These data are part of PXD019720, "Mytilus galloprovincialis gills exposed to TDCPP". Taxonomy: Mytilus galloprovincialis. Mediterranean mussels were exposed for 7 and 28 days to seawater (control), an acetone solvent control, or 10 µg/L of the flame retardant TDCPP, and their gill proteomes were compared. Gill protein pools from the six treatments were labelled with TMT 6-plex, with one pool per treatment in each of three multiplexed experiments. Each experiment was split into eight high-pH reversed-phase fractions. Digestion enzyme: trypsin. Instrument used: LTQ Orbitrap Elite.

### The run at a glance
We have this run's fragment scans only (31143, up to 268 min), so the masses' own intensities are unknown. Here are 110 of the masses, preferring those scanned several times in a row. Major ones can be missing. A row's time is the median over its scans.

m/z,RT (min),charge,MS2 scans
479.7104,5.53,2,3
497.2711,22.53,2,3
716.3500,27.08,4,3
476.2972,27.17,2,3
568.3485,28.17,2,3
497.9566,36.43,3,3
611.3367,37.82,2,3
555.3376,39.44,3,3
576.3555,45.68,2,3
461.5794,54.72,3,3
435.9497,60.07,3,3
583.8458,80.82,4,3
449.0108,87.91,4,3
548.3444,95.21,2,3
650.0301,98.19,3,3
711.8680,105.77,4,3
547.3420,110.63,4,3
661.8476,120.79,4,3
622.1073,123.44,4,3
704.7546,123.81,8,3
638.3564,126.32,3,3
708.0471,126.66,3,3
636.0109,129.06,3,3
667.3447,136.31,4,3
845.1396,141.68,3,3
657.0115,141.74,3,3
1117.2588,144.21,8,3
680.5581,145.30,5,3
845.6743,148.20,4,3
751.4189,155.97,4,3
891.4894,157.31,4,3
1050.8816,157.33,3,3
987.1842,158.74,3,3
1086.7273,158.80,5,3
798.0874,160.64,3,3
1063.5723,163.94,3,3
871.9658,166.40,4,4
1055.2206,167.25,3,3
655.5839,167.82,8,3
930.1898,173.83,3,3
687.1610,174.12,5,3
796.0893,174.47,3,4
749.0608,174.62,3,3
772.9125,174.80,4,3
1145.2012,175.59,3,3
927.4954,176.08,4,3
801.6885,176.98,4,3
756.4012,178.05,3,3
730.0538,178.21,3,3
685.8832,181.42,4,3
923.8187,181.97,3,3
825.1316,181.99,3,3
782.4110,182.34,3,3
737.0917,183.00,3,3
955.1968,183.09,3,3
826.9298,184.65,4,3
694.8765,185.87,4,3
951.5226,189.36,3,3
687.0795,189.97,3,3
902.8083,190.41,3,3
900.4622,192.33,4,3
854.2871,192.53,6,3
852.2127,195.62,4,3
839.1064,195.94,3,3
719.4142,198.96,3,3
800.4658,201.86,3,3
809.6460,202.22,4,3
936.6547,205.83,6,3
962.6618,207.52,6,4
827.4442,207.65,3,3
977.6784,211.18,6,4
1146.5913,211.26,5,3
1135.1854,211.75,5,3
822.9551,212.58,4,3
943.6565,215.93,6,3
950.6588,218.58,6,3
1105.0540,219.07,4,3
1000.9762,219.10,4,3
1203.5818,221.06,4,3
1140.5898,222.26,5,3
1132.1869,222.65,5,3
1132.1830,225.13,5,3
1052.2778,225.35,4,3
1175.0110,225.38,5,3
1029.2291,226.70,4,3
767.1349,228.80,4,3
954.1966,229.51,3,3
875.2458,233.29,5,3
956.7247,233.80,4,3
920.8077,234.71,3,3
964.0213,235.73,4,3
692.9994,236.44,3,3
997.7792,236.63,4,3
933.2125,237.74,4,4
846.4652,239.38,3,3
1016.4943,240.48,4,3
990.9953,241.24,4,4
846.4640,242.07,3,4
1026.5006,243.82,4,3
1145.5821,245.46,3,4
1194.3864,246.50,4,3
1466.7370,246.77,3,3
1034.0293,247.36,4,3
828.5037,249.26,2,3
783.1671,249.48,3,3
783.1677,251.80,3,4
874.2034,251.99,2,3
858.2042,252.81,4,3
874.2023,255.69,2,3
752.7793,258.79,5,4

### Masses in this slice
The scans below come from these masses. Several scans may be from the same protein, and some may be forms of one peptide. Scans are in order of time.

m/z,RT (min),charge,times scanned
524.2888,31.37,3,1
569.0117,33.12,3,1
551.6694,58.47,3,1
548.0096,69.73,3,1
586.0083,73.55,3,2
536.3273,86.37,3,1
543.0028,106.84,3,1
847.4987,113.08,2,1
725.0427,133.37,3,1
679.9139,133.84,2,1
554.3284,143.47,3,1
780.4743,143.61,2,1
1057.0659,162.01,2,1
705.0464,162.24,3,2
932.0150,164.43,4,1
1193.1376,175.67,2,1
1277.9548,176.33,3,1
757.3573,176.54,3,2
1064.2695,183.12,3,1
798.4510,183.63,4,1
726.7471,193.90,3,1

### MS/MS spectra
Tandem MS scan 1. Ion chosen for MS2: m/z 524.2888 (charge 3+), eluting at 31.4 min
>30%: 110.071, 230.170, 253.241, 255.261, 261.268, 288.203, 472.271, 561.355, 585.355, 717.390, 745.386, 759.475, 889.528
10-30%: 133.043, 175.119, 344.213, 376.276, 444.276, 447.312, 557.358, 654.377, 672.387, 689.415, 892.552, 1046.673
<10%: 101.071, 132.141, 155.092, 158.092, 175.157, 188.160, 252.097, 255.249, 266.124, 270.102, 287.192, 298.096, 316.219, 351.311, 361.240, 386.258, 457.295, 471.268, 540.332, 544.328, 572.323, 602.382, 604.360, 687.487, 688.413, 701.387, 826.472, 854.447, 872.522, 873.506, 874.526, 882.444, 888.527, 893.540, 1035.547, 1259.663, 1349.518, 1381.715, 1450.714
Top candidate: [TMT6plex]-NQIC[Carbamidomethyl]HQNAK[TMT6plex]
Confidence in the match: 99%
Source protein: Zonadhesin (MGAL_10B036615, A0A8B6D481)
Peaks accounted for: [(101.071, "imm Q"), (110.071, "imm H"), (133.043, "imm C(cam)"), (230.170, "intact tag"), (316.219, "a1"), (344.213, "b1"), (376.276, "y1"), (444.276, "a2"), (447.312, "y2"), (472.271, "b2"), (544.328, "y3-NH3"), (557.358, "a3"), (561.355, "y3"), (585.355, "b3"), (672.387, "y4-NH3"), (689.415, "y4"), (717.390, "a4"), (745.386, "b4"), (826.472, "y5"), (854.447, "a5"), (882.444, "b5")]

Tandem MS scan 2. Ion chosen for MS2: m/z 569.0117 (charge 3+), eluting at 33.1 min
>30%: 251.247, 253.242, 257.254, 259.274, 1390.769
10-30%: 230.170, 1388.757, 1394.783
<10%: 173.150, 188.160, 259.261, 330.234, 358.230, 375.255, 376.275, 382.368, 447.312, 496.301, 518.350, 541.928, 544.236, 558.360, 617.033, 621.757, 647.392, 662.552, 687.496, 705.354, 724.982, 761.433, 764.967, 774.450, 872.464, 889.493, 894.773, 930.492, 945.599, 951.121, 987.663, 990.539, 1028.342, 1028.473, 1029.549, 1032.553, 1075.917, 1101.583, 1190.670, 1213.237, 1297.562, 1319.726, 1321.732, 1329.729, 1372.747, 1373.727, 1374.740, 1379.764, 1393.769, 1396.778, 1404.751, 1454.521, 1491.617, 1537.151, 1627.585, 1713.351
Top candidate: [TMT6plex]-QK[TMT6plex]TQNEAAK[TMT6plex]
Confidence in the match: 90%
Source protein: VWFA domain-containing protein (MGAL_10B052808, A0A8B6CB10)
Peaks accounted for: [(230.170, "intact tag"), (330.234, "a1"), (358.230, "b1"), (376.275, "y1"), (447.312, "y2"), (518.350, "y3"), (647.392, "y4"), (687.496, "a2"), (761.433, "y5"), (872.464, "y6-NH3"), (889.493, "y6"), (990.539, "y7")]

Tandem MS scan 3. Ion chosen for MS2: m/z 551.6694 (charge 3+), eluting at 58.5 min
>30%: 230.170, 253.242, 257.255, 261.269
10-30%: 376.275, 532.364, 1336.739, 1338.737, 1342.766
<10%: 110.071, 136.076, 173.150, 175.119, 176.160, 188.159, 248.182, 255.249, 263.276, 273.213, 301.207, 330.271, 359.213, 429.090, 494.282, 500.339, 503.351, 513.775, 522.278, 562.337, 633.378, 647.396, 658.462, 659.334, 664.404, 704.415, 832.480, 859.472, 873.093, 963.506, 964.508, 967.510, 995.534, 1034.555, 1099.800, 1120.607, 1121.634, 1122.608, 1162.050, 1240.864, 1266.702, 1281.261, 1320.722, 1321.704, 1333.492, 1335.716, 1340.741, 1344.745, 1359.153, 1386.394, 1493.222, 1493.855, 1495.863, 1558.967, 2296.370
Top candidate: [TMT6plex]-AK[TMT6plex]YQGDGVK[TMT6plex]
Confidence in the match: 90%
Source protein: Zonadhesin (MGAL_10B036615, A0A8B6D481)
Peaks accounted for: [(136.076, "imm Y"), (230.170, "intact tag"), (273.213, "a1"), (301.207, "b1"), (376.275, "y1"), (532.364, "y3"), (647.396, "y4"), (658.462, "b2"), (704.415, "y5"), (995.534, "y7"), (1121.634, "b6")]

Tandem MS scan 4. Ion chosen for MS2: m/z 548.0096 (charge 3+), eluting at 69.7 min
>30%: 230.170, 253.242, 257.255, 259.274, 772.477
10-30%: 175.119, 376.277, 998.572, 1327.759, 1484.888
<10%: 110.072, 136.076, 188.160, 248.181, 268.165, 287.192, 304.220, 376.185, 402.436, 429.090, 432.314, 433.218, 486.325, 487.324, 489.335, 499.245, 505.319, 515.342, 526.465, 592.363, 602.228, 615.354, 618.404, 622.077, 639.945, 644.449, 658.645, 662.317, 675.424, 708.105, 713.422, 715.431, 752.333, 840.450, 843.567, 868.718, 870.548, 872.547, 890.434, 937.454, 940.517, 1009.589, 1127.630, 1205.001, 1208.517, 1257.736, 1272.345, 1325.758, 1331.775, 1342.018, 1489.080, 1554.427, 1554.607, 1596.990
Top candidate: [TMT6plex]-GK[TMT6plex]PEPGIEK[TMT6plex]
Confidence in the match: 99%
Source protein: Zonadhesin (MGAL_10B036615, A0A8B6D481)
Peaks accounted for: [(230.170, "intact tag"), (287.192, "b1"), (376.277, "y1"), (505.319, "y2"), (618.404, "y3"), (644.449, "b2"), (675.424, "y4"), (772.477, "y5"), (870.548, "b4"), (998.572, "y7")]

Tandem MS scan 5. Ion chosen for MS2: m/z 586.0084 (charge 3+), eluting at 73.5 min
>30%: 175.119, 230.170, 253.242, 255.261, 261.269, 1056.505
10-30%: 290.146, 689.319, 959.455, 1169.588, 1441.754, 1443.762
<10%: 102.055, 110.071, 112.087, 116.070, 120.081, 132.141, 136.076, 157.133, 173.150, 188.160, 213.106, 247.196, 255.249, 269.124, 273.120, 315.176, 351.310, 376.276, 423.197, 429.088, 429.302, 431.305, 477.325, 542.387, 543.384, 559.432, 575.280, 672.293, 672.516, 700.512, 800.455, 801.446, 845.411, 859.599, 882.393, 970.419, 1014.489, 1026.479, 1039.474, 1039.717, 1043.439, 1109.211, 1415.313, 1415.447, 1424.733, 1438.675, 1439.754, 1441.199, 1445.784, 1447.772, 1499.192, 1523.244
Top candidate: [TMT6plex]-K[TMT6plex]IPNGVNGVEDR
Confidence in the match: 99%
Source protein: dihydropyrimidinase (MGAL_10B083983, A0A8B6H9E3)
Peaks accounted for: [(102.055, "imm E"), (112.087, "imm R-NH3"), (175.119, "y1"), (230.170, "intact tag"), (269.124, "int(PNG)"), (273.120, "y2-NH3"), (290.146, "y2"), (559.432, "a1"), (575.280, "y5"), (672.293, "y6-NH3"), (672.516, "a2"), (689.319, "y6"), (700.512, "b2"), (845.411, "y8"), (959.455, "y9"), (1039.474, "y10-NH3"), (1056.505, "y10"), (1169.588, "y11")]

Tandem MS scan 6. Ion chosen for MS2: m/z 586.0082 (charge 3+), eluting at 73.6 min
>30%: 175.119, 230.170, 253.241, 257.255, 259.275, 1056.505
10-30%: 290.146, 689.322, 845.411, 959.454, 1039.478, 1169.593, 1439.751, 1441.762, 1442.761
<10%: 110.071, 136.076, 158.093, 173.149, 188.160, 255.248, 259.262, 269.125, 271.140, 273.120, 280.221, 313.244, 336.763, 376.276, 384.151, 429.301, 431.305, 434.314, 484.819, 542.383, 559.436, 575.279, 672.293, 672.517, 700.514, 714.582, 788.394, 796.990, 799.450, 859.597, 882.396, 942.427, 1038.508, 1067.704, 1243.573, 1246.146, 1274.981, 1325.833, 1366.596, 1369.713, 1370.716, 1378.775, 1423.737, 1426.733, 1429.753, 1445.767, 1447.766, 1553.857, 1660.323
The same precursor as scan 5 and at about the same time. The peaks in common include scan 5's y1, y2, y5, y6, y8, y9, y10 and y11.
Top candidate: [TMT6plex]-K[TMT6plex]IPNGVNGVEDR
Confidence in the match: 99%
Source protein: dihydropyrimidinase (MGAL_10B083983, A0A8B6H9E3)
Peaks accounted for: [(158.093, "y1-NH3"), (175.119, "y1"), (230.170, "intact tag"), (269.125, "int(PNG)"), (271.140, "int(NGV)"), (273.120, "y2-NH3"), (290.146, "y2"), (484.819, "b5++"), (559.436, "a1"), (575.279, "y5"), (672.293, "y6-NH3"), (672.517, "a2"), (689.322, "y6"), (700.514, "b2"), (788.394, "y7"), (845.411, "y8"), (942.427, "y9-NH3"), (959.454, "y9"), (1039.478, "y10-NH3"), (1056.505, "y10"), (1067.704, "b6"), (1169.593, "y11")]

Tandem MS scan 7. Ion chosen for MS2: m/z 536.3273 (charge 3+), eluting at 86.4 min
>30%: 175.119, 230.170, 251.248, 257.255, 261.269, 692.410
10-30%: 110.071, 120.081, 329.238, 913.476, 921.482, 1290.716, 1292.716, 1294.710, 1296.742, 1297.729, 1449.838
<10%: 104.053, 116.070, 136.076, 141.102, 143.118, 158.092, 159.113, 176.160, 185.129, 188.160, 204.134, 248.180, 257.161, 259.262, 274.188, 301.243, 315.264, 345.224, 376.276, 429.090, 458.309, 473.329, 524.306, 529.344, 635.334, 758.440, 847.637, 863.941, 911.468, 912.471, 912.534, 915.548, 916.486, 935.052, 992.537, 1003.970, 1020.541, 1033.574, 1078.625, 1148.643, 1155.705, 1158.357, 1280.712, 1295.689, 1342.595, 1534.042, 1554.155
Top candidate: [TMT6plex]-K[TMT6plex]VNDYALAVR
Confidence in the match: 99%
Source protein: Cytochrome c oxidase subunit 5A, mitochondrial (MGAL_10B070597, A0A8B6C1B9)
Peaks accounted for: [(136.076, "imm Y"), (158.092, "y1-NH3"), (175.119, "y1"), (230.170, "intact tag"), (257.161, "y2-NH3"), (274.188, "y2"), (345.224, "y3"), (458.309, "y4"), (529.344, "y5"), (692.410, "y6"), (921.482, "y8"), (1020.541, "y9"), (1078.625, "b5")]

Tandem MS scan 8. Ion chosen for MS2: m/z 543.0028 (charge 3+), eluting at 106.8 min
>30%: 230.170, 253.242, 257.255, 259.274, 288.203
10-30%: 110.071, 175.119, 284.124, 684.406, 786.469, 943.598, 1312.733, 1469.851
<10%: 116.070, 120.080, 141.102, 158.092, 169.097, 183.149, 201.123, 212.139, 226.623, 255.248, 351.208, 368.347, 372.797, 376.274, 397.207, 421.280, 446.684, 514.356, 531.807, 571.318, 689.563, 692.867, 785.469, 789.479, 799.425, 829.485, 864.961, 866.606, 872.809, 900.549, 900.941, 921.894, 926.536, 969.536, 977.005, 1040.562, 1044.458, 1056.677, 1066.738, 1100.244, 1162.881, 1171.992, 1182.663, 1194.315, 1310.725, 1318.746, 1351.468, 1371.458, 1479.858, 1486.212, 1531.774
Top candidate: [TMT6plex]-K[TMT6plex]AGLDIPADIR
Confidence in the match: 99%
Source protein: Uncharacterized protein (MGAL_10B058579, A0A8B6CFP2)
Peaks accounted for: [(158.092, "y1-NH3"), (175.119, "y1"), (230.170, "intact tag"), (284.124, "int(PAD)"), (288.203, "y2"), (397.207, "int(DIPA)"), (571.318, "y5"), (684.406, "y6"), (799.425, "y7"), (943.598, "b5"), (969.536, "y9"), (1040.562, "y10"), (1056.677, "b6")]

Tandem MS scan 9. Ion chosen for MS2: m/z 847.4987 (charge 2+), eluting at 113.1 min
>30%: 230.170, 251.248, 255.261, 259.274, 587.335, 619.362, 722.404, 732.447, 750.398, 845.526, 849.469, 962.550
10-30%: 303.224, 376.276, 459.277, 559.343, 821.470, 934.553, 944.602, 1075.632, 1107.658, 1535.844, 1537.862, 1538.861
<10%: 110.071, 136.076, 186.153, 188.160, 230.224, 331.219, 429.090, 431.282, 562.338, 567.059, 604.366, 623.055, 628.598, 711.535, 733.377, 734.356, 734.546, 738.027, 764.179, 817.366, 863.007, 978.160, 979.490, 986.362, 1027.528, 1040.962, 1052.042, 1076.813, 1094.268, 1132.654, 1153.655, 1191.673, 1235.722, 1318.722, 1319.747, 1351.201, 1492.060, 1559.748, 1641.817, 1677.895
Top candidate: [TMT6plex]-TQQYVIIGGEK[TMT6plex]
Confidence in the match: 99%
Source protein: Uncharacterized protein (MGAL_10B044163, A0A8B6CM42)
Peaks accounted for: [(136.076, "imm Y"), (230.170, "intact tag"), (303.224, "a1"), (331.219, "b1"), (376.276, "y1"), (431.282, "a2"), (459.277, "b2"), (559.343, "a3"), (562.338, "y3"), (587.335, "b3"), (619.362, "y4"), (722.404, "a4"), (732.447, "y5"), (733.377, "b4-NH3"), (750.398, "b4"), (821.470, "a5"), (845.526, "y6"), (849.469, "b5"), (934.553, "a6"), (944.602, "y7"), (962.550, "b6"), (1075.632, "b7"), (1107.658, "y8"), (1132.654, "b8"), (1235.722, "y9"), (1318.722, "b10")]

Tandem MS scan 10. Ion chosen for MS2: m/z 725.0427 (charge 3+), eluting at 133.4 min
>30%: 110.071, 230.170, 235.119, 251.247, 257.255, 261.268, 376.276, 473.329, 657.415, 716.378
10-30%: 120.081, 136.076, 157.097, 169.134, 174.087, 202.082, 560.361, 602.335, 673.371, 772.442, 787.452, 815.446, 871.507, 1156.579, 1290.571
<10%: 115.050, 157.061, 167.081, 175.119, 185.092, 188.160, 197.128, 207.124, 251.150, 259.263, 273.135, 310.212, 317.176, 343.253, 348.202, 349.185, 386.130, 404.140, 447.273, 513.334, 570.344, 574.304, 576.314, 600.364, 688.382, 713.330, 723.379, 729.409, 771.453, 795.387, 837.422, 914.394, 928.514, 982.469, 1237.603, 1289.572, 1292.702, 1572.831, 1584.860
Top candidate: NSSDLYPHLVEFNPSPK[TMT6plex]
Confidence in the match: 99%
Source protein: Uncharacterized protein (MGAL_10B044163, A0A8B6CM42)
Peaks accounted for: [(110.071, "imm H"), (120.081, "imm F"), (136.076, "imm Y"), (174.087, "a2"), (202.082, "b2"), (230.170, "intact tag"), (348.202, "int(PHL)"), (376.276, "y1"), (386.130, "b4-H2O"), (404.140, "b4"), (447.273, "int(PHLV)"), (473.329, "y2"), (560.361, "y3"), (576.314, "int(PHLVE)"), (657.415, "y4"), (723.379, "int(PHLVEF)"), (771.453, "y5"), (914.394, "b8")]

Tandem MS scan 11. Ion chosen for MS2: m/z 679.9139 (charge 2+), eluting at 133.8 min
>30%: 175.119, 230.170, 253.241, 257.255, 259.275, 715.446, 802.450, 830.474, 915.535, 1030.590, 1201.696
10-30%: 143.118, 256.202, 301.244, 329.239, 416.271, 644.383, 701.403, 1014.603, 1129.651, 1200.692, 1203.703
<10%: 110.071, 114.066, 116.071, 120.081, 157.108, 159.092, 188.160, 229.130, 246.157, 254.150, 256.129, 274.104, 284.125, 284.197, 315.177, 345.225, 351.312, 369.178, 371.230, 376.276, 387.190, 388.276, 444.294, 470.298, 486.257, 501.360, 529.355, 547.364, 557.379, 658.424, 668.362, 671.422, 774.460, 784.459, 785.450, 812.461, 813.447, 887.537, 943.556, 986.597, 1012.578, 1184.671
Top candidate: [TMT6plex]-VSLN[Deamidated]GTLVVAR
Confidence in the match: 99%
Source protein: fumarate hydratase (MGAL_10B058932, A0A8B6CSE8)
Peaks accounted for: [(157.108, "y1-H2O"), (175.119, "y1"), (229.130, "y2-NH3"), (230.170, "intact tag"), (246.157, "y2"), (274.104, "int(N[Deamidated]GT)"), (301.244, "a1"), (329.239, "b1"), (345.225, "y3"), (371.230, "int(GTLV)"), (387.190, "int(LN[Deamidated]GT)"), (388.276, "a2"), (416.271, "b2"), (444.294, "y4"), (501.360, "a3"), (529.355, "b3"), (557.379, "y5"), (644.383, "b4"), (658.424, "y6"), (701.403, "b5"), (715.446, "y7"), (774.460, "a6"), (802.450, "b6"), (812.461, "y8-H2O"), (813.447, "y8-NH3"), (830.474, "y8"), (887.537, "a7"), (915.535, "b7"), (943.556, "y9"), (1012.578, "y10-H2O"), (1014.603, "b8"), (1030.590, "y10")]

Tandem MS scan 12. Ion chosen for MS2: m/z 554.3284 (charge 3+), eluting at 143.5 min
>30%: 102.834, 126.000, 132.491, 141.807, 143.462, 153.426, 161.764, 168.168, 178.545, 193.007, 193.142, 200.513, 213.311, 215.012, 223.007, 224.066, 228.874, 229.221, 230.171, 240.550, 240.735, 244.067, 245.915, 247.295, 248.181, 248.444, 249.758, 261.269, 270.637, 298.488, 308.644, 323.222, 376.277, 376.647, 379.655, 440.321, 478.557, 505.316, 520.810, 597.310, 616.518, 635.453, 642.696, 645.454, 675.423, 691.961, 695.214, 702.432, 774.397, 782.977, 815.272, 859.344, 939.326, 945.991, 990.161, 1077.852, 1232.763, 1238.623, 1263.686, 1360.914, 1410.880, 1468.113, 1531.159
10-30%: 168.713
Top candidate: not identified

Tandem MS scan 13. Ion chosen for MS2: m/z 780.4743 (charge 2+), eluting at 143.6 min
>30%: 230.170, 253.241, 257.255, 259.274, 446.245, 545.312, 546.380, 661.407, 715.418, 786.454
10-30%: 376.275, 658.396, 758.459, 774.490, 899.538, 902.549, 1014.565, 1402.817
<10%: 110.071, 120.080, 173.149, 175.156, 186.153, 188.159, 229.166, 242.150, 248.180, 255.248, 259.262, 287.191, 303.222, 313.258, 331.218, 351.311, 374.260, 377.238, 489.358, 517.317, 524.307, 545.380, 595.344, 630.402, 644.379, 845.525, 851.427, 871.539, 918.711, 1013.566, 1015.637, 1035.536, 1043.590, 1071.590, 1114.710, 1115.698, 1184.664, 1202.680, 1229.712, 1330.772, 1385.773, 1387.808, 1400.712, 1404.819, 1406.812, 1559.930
Top candidate: [TMT6plex]-TDVLGAIN[Deamidated]GIK[TMT6plex]
Confidence in the match: 99%
Source protein: VWFA domain-containing protein (MGAL_10B052808, A0A8B6CB10)
Peaks accounted for: [(230.170, "intact tag"), (242.150, "int(LGA)"), (303.222, "a1"), (331.218, "b1"), (376.275, "y1"), (446.245, "b2"), (489.358, "y2"), (517.317, "a3"), (545.312, "b3"), (546.380, "y3"), (630.402, "a4"), (644.379, "y4-NH3"), (658.396, "b4"), (661.407, "y4"), (715.418, "b5"), (758.459, "a6"), (774.490, "y5"), (786.454, "b6"), (845.525, "y6"), (871.539, "a7"), (899.538, "b7"), (902.549, "y7"), (1014.565, "b8"), (1015.637, "y8"), (1043.590, "a9"), (1071.590, "b9"), (1114.710, "y9"), (1184.664, "b10"), (1559.930, "precursor")]

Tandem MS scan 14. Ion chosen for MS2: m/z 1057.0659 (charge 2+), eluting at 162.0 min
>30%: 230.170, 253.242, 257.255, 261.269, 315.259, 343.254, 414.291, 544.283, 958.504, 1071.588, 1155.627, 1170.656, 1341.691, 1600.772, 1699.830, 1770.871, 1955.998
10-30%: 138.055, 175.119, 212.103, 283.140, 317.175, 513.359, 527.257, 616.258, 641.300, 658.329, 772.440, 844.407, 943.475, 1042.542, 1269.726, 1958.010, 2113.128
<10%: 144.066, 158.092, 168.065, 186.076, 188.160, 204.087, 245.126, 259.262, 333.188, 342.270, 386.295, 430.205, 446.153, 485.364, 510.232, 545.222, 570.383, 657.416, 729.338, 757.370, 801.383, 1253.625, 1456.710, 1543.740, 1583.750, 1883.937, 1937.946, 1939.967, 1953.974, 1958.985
Top candidate: [TMT6plex]-IAVGSDADIVVWNPNASR
Confidence in the match: 99%
Source protein: dihydropyrimidinase (MGAL_10B083983, A0A8B6H9E3)
Peaks accounted for: [(158.092, "y1-NH3"), (175.119, "y1"), (212.103, "int(NP)"), (230.170, "intact tag"), (245.126, "y2-NH3"), (283.140, "int(PNA)"), (315.259, "a1"), (333.188, "y3"), (343.254, "b1"), (386.295, "a2"), (414.291, "b2"), (430.205, "y4-NH3"), (485.364, "a3"), (513.359, "b3"), (527.257, "y5-NH3"), (544.283, "y5"), (570.383, "b4"), (641.300, "y6-NH3"), (657.416, "b5"), (658.329, "y6"), (772.440, "b6"), (844.407, "y7"), (943.475, "y8"), (958.504, "b8"), (1042.542, "y9"), (1071.588, "b9"), (1155.627, "y10"), (1170.656, "b10"), (1253.625, "y11-NH3"), (1269.726, "b11"), (1341.691, "y12"), (1456.710, "y13"), (1543.740, "y14"), (1583.750, "y15-NH3"), (1600.772, "y15"), (1699.830, "y16"), (1770.871, "y17"), (2113.128, "precursor")]

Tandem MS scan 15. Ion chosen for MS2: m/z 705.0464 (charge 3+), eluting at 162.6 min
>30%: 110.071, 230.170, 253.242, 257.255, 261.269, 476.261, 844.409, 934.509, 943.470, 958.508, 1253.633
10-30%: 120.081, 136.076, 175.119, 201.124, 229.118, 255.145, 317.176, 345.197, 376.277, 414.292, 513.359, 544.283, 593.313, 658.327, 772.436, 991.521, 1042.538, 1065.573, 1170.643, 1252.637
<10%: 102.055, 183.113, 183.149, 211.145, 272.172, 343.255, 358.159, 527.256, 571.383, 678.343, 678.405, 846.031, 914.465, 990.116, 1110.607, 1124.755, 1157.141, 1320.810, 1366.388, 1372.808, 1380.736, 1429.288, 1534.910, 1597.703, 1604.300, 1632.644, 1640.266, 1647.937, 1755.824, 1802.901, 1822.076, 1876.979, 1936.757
Same neutral mass as scan 14, at another charge. The peaks in common include scan 14's b8, b10, y1, y5, y6, y7, y8 and y9.
Top candidate: [TMT6plex]-IAVGSDADIVVWNPNASR
Confidence in the match: 99%
Source protein: dihydropyrimidinase (MGAL_10B083983, A0A8B6H9E3)
Peaks accounted for: [(175.119, "y1"), (230.170, "intact tag"), (343.255, "b1"), (414.292, "b2"), (513.359, "b3"), (527.256, "y5-NH3"), (544.283, "y5"), (658.327, "y6"), (772.436, "b6"), (844.409, "y7"), (943.470, "y8"), (958.508, "b8"), (1042.538, "y9"), (1170.643, "b10"), (1252.637, "y11-H2O"), (1253.633, "y11-NH3")]

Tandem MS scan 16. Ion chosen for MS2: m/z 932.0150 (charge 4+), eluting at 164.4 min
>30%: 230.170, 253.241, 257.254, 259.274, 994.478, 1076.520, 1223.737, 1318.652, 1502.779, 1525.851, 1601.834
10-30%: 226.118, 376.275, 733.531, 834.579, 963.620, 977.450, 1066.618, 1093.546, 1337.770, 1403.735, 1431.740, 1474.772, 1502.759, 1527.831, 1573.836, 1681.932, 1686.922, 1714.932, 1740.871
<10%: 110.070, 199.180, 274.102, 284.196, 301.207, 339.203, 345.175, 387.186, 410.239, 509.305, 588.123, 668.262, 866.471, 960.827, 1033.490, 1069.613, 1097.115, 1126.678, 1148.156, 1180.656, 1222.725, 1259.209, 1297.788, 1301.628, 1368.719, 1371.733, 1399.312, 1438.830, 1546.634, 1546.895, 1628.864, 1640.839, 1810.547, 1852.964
Top candidate: [TMT6plex]-AYGSRDDVPQIAVIITDGVSTNPYETK[TMT6plex]K[TMT6plex]
Confidence in the match: 99%
Source protein: VWFA domain-containing protein (MGAL_10B052808, A0A8B6CB10)
Peaks accounted for: [(226.118, "int(PQ)"), (230.170, "intact tag"), (274.102, "int(TDG)"), (284.196, "int(IAV)"), (301.207, "b1"), (339.203, "int(PQI)"), (345.175, "int(GVST)"), (376.275, "y1"), (387.186, "int(ITDG)"), (410.239, "int(PQIA)"), (509.305, "int(PQIAV)"), (733.531, "y2"), (834.579, "y3"), (963.620, "y4"), (977.450, "b7-NH3"), (994.478, "b7"), (1076.520, "b8-NH3"), (1093.546, "b8"), (1126.678, "y5"), (1223.737, "y6"), (1259.209, "y19-H2O++"), (1301.628, "b10-NH3"), (1318.652, "b10"), (1337.770, "y7"), (1403.735, "a11"), (1431.740, "b11"), (1438.830, "y8"), (1474.772, "a12"), (1502.779, "b12"), (1525.851, "y9"), (1601.834, "b13"), (1681.932, "y11"), (1714.932, "b14")]

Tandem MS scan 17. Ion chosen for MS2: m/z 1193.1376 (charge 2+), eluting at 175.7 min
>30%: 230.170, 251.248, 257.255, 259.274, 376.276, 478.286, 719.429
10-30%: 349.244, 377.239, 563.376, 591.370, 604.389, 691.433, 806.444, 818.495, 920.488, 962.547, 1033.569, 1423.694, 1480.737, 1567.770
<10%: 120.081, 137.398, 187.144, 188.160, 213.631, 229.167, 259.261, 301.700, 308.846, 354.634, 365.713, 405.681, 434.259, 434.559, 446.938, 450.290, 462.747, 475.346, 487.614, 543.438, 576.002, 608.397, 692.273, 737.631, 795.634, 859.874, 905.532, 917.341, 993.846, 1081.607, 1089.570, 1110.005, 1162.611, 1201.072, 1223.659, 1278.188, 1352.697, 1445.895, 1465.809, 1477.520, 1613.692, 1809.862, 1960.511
Top candidate: [TMT6plex]-FTIQVSGFNELNSDEVK[TMT6plex]
Confidence in the match: 99%
Source protein: VWFA domain-containing protein (MGAL_10B052808, A0A8B6CB10)
Peaks accounted for: [(120.081, "imm F"), (230.170, "intact tag"), (349.244, "a1"), (376.276, "y1"), (377.239, "b1"), (450.290, "a2"), (475.346, "y2"), (478.286, "b2"), (563.376, "a3"), (591.370, "b3"), (604.389, "y3"), (691.433, "a4"), (719.429, "b4"), (806.444, "y5"), (818.495, "b5"), (905.532, "b6"), (920.488, "y6"), (962.547, "b7"), (1033.569, "y7"), (1162.611, "y8"), (1223.659, "b9"), (1352.697, "b10"), (1465.809, "b11"), (1480.737, "y11"), (1567.770, "y12")]

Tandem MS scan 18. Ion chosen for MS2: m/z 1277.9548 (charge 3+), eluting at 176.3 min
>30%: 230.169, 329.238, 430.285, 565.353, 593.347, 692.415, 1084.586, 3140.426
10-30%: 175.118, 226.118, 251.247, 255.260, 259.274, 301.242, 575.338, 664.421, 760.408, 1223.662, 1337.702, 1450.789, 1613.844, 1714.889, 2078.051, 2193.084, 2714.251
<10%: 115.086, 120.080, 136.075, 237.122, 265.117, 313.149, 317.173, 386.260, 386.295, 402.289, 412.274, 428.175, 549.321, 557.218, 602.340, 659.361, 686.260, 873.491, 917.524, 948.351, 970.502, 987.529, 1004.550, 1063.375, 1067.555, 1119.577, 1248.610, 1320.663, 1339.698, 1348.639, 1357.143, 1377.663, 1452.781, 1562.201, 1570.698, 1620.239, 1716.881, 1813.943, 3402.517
Top candidate: [TMT6plex]-VTYVPQSDEEFDDSC[Carbamidomethyl]VTYLNRPNITGWQIR
Confidence in the match: 99%
Source protein: Cytochrome c oxidase subunit 5A, mitochondrial (MGAL_10B070597, A0A8B6C1B9)
Peaks accounted for: [(120.080, "imm F"), (136.075, "imm Y"), (175.118, "y1"), (226.118, "int(PQ)"), (230.169, "intact tag"), (237.122, "int(TY-CO)"), (265.117, "int(TY)"), (301.242, "a1"), (313.149, "int(PQS)"), (329.238, "b1"), (402.289, "a2"), (412.274, "b2-H2O"), (428.175, "int(PQSD)"), (430.285, "b2"), (557.218, "int(PQSDE)"), (565.353, "a3"), (575.338, "b3-H2O"), (593.347, "b3"), (602.340, "y4"), (659.361, "y5"), (664.421, "a4"), (686.260, "int(PQSDEE)"), (692.415, "b4"), (760.408, "y6"), (873.491, "y7"), (917.524, "b6"), (970.502, "y8-NH3"), (987.529, "y8"), (1004.550, "b7"), (1067.555, "y9-NH3"), (1084.586, "y9"), (1119.577, "b8"), (1223.662, "y10-NH3"), (1248.610, "b9"), (1337.702, "y11-NH3"), (1348.639, "y22-NH3++"), (1357.143, "y22++"), (1377.663, "b10"), (1450.789, "y12-NH3"), (1562.201, "y26-NH3++"), (1570.698, "y26++"), (1613.844, "y13-NH3"), (1620.239, "y27++"), (1714.889, "y14-NH3"), (1813.943, "y15-NH3"), (2078.051, "y17"), (2193.084, "y18"), (3140.426, "y26"), (3402.517, "y28")]

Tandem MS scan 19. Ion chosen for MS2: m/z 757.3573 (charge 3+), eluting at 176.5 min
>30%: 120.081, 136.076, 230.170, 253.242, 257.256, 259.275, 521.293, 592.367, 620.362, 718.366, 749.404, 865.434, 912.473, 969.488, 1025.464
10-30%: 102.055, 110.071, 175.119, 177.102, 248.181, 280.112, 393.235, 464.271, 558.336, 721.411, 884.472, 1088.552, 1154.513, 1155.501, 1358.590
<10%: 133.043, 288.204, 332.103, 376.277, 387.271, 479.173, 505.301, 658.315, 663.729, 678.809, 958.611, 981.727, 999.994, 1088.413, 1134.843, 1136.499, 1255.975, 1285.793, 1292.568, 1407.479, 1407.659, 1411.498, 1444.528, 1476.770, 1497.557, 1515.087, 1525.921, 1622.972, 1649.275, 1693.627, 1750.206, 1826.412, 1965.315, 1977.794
Top candidate: [TMT6plex]-YAGVEYGFEC[Carbamidomethyl]FC[Carbamidomethyl]GNVLR
Confidence in the match: 99%
Source protein: Zonadhesin (MGAL_10B036615, A0A8B6D481)
Peaks accounted for: [(102.055, "imm E"), (120.081, "imm F"), (133.043, "imm C(cam)"), (136.076, "imm Y"), (175.119, "y1"), (230.170, "intact tag"), (288.204, "y2"), (332.103, "int(C[Carbamidomethyl]GN)"), (387.271, "y3"), (393.235, "b1"), (464.271, "b2"), (479.173, "int(FC[Carbamidomethyl]GN)"), (521.293, "b3"), (558.336, "y5"), (592.367, "a4"), (620.362, "b4"), (718.366, "y6"), (721.411, "a5"), (749.404, "b5"), (865.434, "y7"), (884.472, "a6"), (912.473, "b6"), (969.488, "b7"), (1025.464, "y8"), (1136.499, "y9-H2O"), (1154.513, "y9"), (1358.590, "y11")]

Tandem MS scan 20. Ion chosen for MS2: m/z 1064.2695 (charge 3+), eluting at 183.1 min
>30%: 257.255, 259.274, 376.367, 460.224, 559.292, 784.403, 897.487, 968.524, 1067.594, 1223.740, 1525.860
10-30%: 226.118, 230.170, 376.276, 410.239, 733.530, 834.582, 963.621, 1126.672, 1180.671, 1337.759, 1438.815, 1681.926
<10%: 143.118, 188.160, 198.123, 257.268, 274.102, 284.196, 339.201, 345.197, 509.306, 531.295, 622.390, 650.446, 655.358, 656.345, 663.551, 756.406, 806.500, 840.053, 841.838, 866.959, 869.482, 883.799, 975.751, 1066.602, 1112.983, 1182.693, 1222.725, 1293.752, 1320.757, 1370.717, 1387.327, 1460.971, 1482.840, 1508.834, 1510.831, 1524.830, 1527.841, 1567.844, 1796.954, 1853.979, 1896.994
Compared with scan 16, the neutral mass is about 534.24 Da lighter. Shared peaks include scan 16's y1, y2, y3, y4, y5, y6, y8 and y9. Shifted by that mass: that scan's b7 to 460.224 (b2 here), b8 to 559.292 (b3 here), b10 to 784.403 (b5 here), b11 to 897.487 (b6 here), b12 to 968.524 (b7 here).
Top candidate: [TMT6plex]-DDVPQIAVIITDGVSTNPYETK[TMT6plex]K[TMT6plex]
Confidence in the match: 99%
Source protein: VWFA domain-containing protein (MGAL_10B052808, A0A8B6CB10)
Peaks accounted for: [(198.123, "int(PQ-CO)"), (226.118, "int(PQ)"), (230.170, "intact tag"), (274.102, "int(TDG)"), (284.196, "int(IAV)"), (339.201, "int(PQI)"), (345.197, "b1"), (376.276, "y1"), (410.239, "int(PQIA)"), (460.224, "b2"), (509.306, "int(PQIAV)"), (531.295, "a3"), (559.292, "b3"), (622.390, "int(PQIAVI)"), (656.345, "b4"), (733.530, "y2"), (756.406, "a5"), (784.403, "b5"), (834.582, "y3"), (897.487, "b6"), (963.621, "y4"), (968.524, "b7"), (1067.594, "b8"), (1126.672, "y5"), (1180.671, "b9"), (1223.740, "y6"), (1293.752, "b10"), (1320.757, "y7-NH3"), (1438.815, "y8"), (1508.834, "y9-NH3"), (1525.860, "y9")]

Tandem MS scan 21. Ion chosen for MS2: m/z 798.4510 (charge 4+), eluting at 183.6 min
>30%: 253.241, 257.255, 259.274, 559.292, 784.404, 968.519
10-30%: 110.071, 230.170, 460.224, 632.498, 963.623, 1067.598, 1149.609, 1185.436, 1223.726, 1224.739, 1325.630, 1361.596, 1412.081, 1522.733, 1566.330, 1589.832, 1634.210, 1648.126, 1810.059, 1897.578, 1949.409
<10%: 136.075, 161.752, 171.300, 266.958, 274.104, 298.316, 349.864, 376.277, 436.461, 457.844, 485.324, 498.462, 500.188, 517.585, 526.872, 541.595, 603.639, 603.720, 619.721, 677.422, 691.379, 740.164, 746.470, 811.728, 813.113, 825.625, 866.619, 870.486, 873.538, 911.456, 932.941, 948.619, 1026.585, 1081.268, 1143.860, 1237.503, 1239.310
The same neutral mass as scan 20, at another charge. Recurring here: that scan's b2, b3, b5, b7, b8, y1, y4 and y6.
Top candidate: [TMT6plex]-DDVPQIAVIITDGVSTNPYETK[TMT6plex]K[TMT6plex]
Confidence in the match: 90%
Source protein: VWFA domain-containing protein (MGAL_10B052808, A0A8B6CB10)
Peaks accounted for: [(136.075, "imm Y"), (230.170, "intact tag"), (274.104, "int(TDG)"), (376.277, "y1"), (460.224, "b2"), (559.292, "b3"), (784.404, "b5"), (963.623, "y4"), (968.519, "b7"), (1067.598, "b8"), (1223.726, "y6")]

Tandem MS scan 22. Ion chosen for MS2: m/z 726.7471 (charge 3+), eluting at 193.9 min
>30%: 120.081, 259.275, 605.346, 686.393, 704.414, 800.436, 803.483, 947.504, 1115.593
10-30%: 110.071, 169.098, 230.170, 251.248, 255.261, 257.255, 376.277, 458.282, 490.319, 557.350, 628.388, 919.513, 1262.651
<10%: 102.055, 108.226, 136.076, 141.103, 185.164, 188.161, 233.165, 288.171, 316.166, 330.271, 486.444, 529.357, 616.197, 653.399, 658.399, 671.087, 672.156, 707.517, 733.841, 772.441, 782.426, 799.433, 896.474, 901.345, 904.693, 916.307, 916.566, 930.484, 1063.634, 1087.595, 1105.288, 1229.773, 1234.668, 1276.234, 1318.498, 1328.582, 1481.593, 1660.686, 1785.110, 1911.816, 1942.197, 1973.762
Top candidate: [TMT6plex]-VEVENFPAFIVVDNK[TMT6plex]
Confidence in the match: 99%
Source protein: fumarate hydratase (MGAL_10B058932, A0A8B6CSE8)
Peaks accounted for: [(102.055, "imm E"), (120.081, "imm F"), (141.103, "int(PA-CO)"), (169.098, "int(PA)"), (230.170, "intact tag"), (316.166, "int(FPA)"), (376.277, "y1"), (458.282, "b2"), (490.319, "y2"), (529.357, "a3"), (557.350, "b3"), (605.346, "y3"), (658.399, "a4"), (686.393, "b4"), (704.414, "y4"), (772.441, "a5"), (782.426, "b5-H2O"), (800.436, "b5"), (803.483, "y5"), (916.566, "y6"), (919.513, "a6"), (930.484, "b6-NH3"), (947.504, "b6"), (1063.634, "y7"), (1087.595, "a8"), (1115.593, "b8"), (1234.668, "a9"), (1262.651, "b9")]

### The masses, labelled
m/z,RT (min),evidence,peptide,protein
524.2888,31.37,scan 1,[TMT6plex]-NQIC[Carbamidomethyl]HQNAK[TMT6plex],Zonadhesin (A0A8B6D481)
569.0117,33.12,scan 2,[TMT6plex]-QK[TMT6plex]TQNEAAK[TMT6plex],VWFA domain-containing protein (A0A8B6CB10)
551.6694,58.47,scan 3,[TMT6plex]-AK[TMT6plex]YQGDGVK[TMT6plex],Zonadhesin (A0A8B6D481)
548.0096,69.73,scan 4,[TMT6plex]-GK[TMT6plex]PEPGIEK[TMT6plex],Zonadhesin (A0A8B6D481)
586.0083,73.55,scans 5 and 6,[TMT6plex]-K[TMT6plex]IPNGVNGVEDR,dihydropyrimidinase (A0A8B6H9E3)
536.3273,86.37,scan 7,[TMT6plex]-K[TMT6plex]VNDYALAVR,"Cytochrome c oxidase subunit 5A, mitochondrial (A0A8B6C1B9)"
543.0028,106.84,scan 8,[TMT6plex]-K[TMT6plex]AGLDIPADIR,Uncharacterized protein (A0A8B6CFP2)
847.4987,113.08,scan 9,[TMT6plex]-TQQYVIIGGEK[TMT6plex],Uncharacterized protein (A0A8B6CM42)
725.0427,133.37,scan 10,NSSDLYPHLVEFNPSPK[TMT6plex],Uncharacterized protein (A0A8B6CM42)
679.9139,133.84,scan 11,[TMT6plex]-VSLN[Deamidated]GTLVVAR,fumarate hydratase (A0A8B6CSE8)
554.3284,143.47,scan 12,unknown,-
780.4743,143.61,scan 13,[TMT6plex]-TDVLGAIN[Deamidated]GIK[TMT6plex],VWFA domain-containing protein (A0A8B6CB10)
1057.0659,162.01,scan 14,[TMT6plex]-IAVGSDADIVVWNPNASR,dihydropyrimidinase (A0A8B6H9E3)
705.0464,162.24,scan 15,[TMT6plex]-IAVGSDADIVVWNPNASR,dihydropyrimidinase (A0A8B6H9E3)
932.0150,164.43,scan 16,[TMT6plex]-AYGSRDDVPQIAVIITDGVSTNPYETK[TMT6plex]K[TMT6plex],VWFA domain-containing protein (A0A8B6CB10)
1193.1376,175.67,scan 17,[TMT6plex]-FTIQVSGFNELNSDEVK[TMT6plex],VWFA domain-containing protein (A0A8B6CB10)
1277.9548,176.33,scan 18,[TMT6plex]-VTYVPQSDEEFDDSC[Carbamidomethyl]VTYLNRPNITGWQIR,"Cytochrome c oxidase subunit 5A, mitochondrial (A0A8B6C1B9)"
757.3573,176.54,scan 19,[TMT6plex]-YAGVEYGFEC[Carbamidomethyl]FC[Carbamidomethyl]GNVLR,Zonadhesin (A0A8B6D481)
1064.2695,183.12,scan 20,[TMT6plex]-DDVPQIAVIITDGVSTNPYETK[TMT6plex]K[TMT6plex],VWFA domain-containing protein (A0A8B6CB10)
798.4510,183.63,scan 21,[TMT6plex]-DDVPQIAVIITDGVSTNPYETK[TMT6plex]K[TMT6plex],VWFA domain-containing protein (A0A8B6CB10)
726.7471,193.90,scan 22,[TMT6plex]-VEVENFPAFIVVDNK[TMT6plex],fumarate hydratase (A0A8B6CSE8)

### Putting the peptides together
- Scans 1, 3, 4 and 19: 4 peptides of Zonadhesin (MGAL_10B036615, A0A8B6D481). These scans cover residues 277-293, 351-359, 1085-1093 and 1599-1607 of its 2485 residues.
- Scans 2, 13, 16, 17, 20 and 21: 5 peptides of VWFA domain-containing protein (MGAL_10B052808, A0A8B6CB10). These scans cover residues 98-108, 166-174, 207-223 and 356-383 of its 443 residues.
- Scans 5, 6, 14 and 15: 2 peptides of dihydropyrimidinase (MGAL_10B083983, A0A8B6H9E3). These scans cover residues 394-405 and 445-462 of its 622 residues.
- Scans 7 and 18: 2 peptides of Cytochrome c oxidase subunit 5A, mitochondrial (MGAL_10B070597, A0A8B6C1B9). These scans cover residues 99-128 and 155-164 of its 218 residues.
- Scans 9 and 10: 2 peptides of Uncharacterized protein (MGAL_10B044163, A0A8B6CM42). These scans cover residues 14-30 and 84-94 of its 187 residues.
- Scans 11 and 22: 2 peptides of fumarate hydratase (MGAL_10B058932, A0A8B6CSE8). These scans cover residues 23-33 and 156-170 of its 181 residues.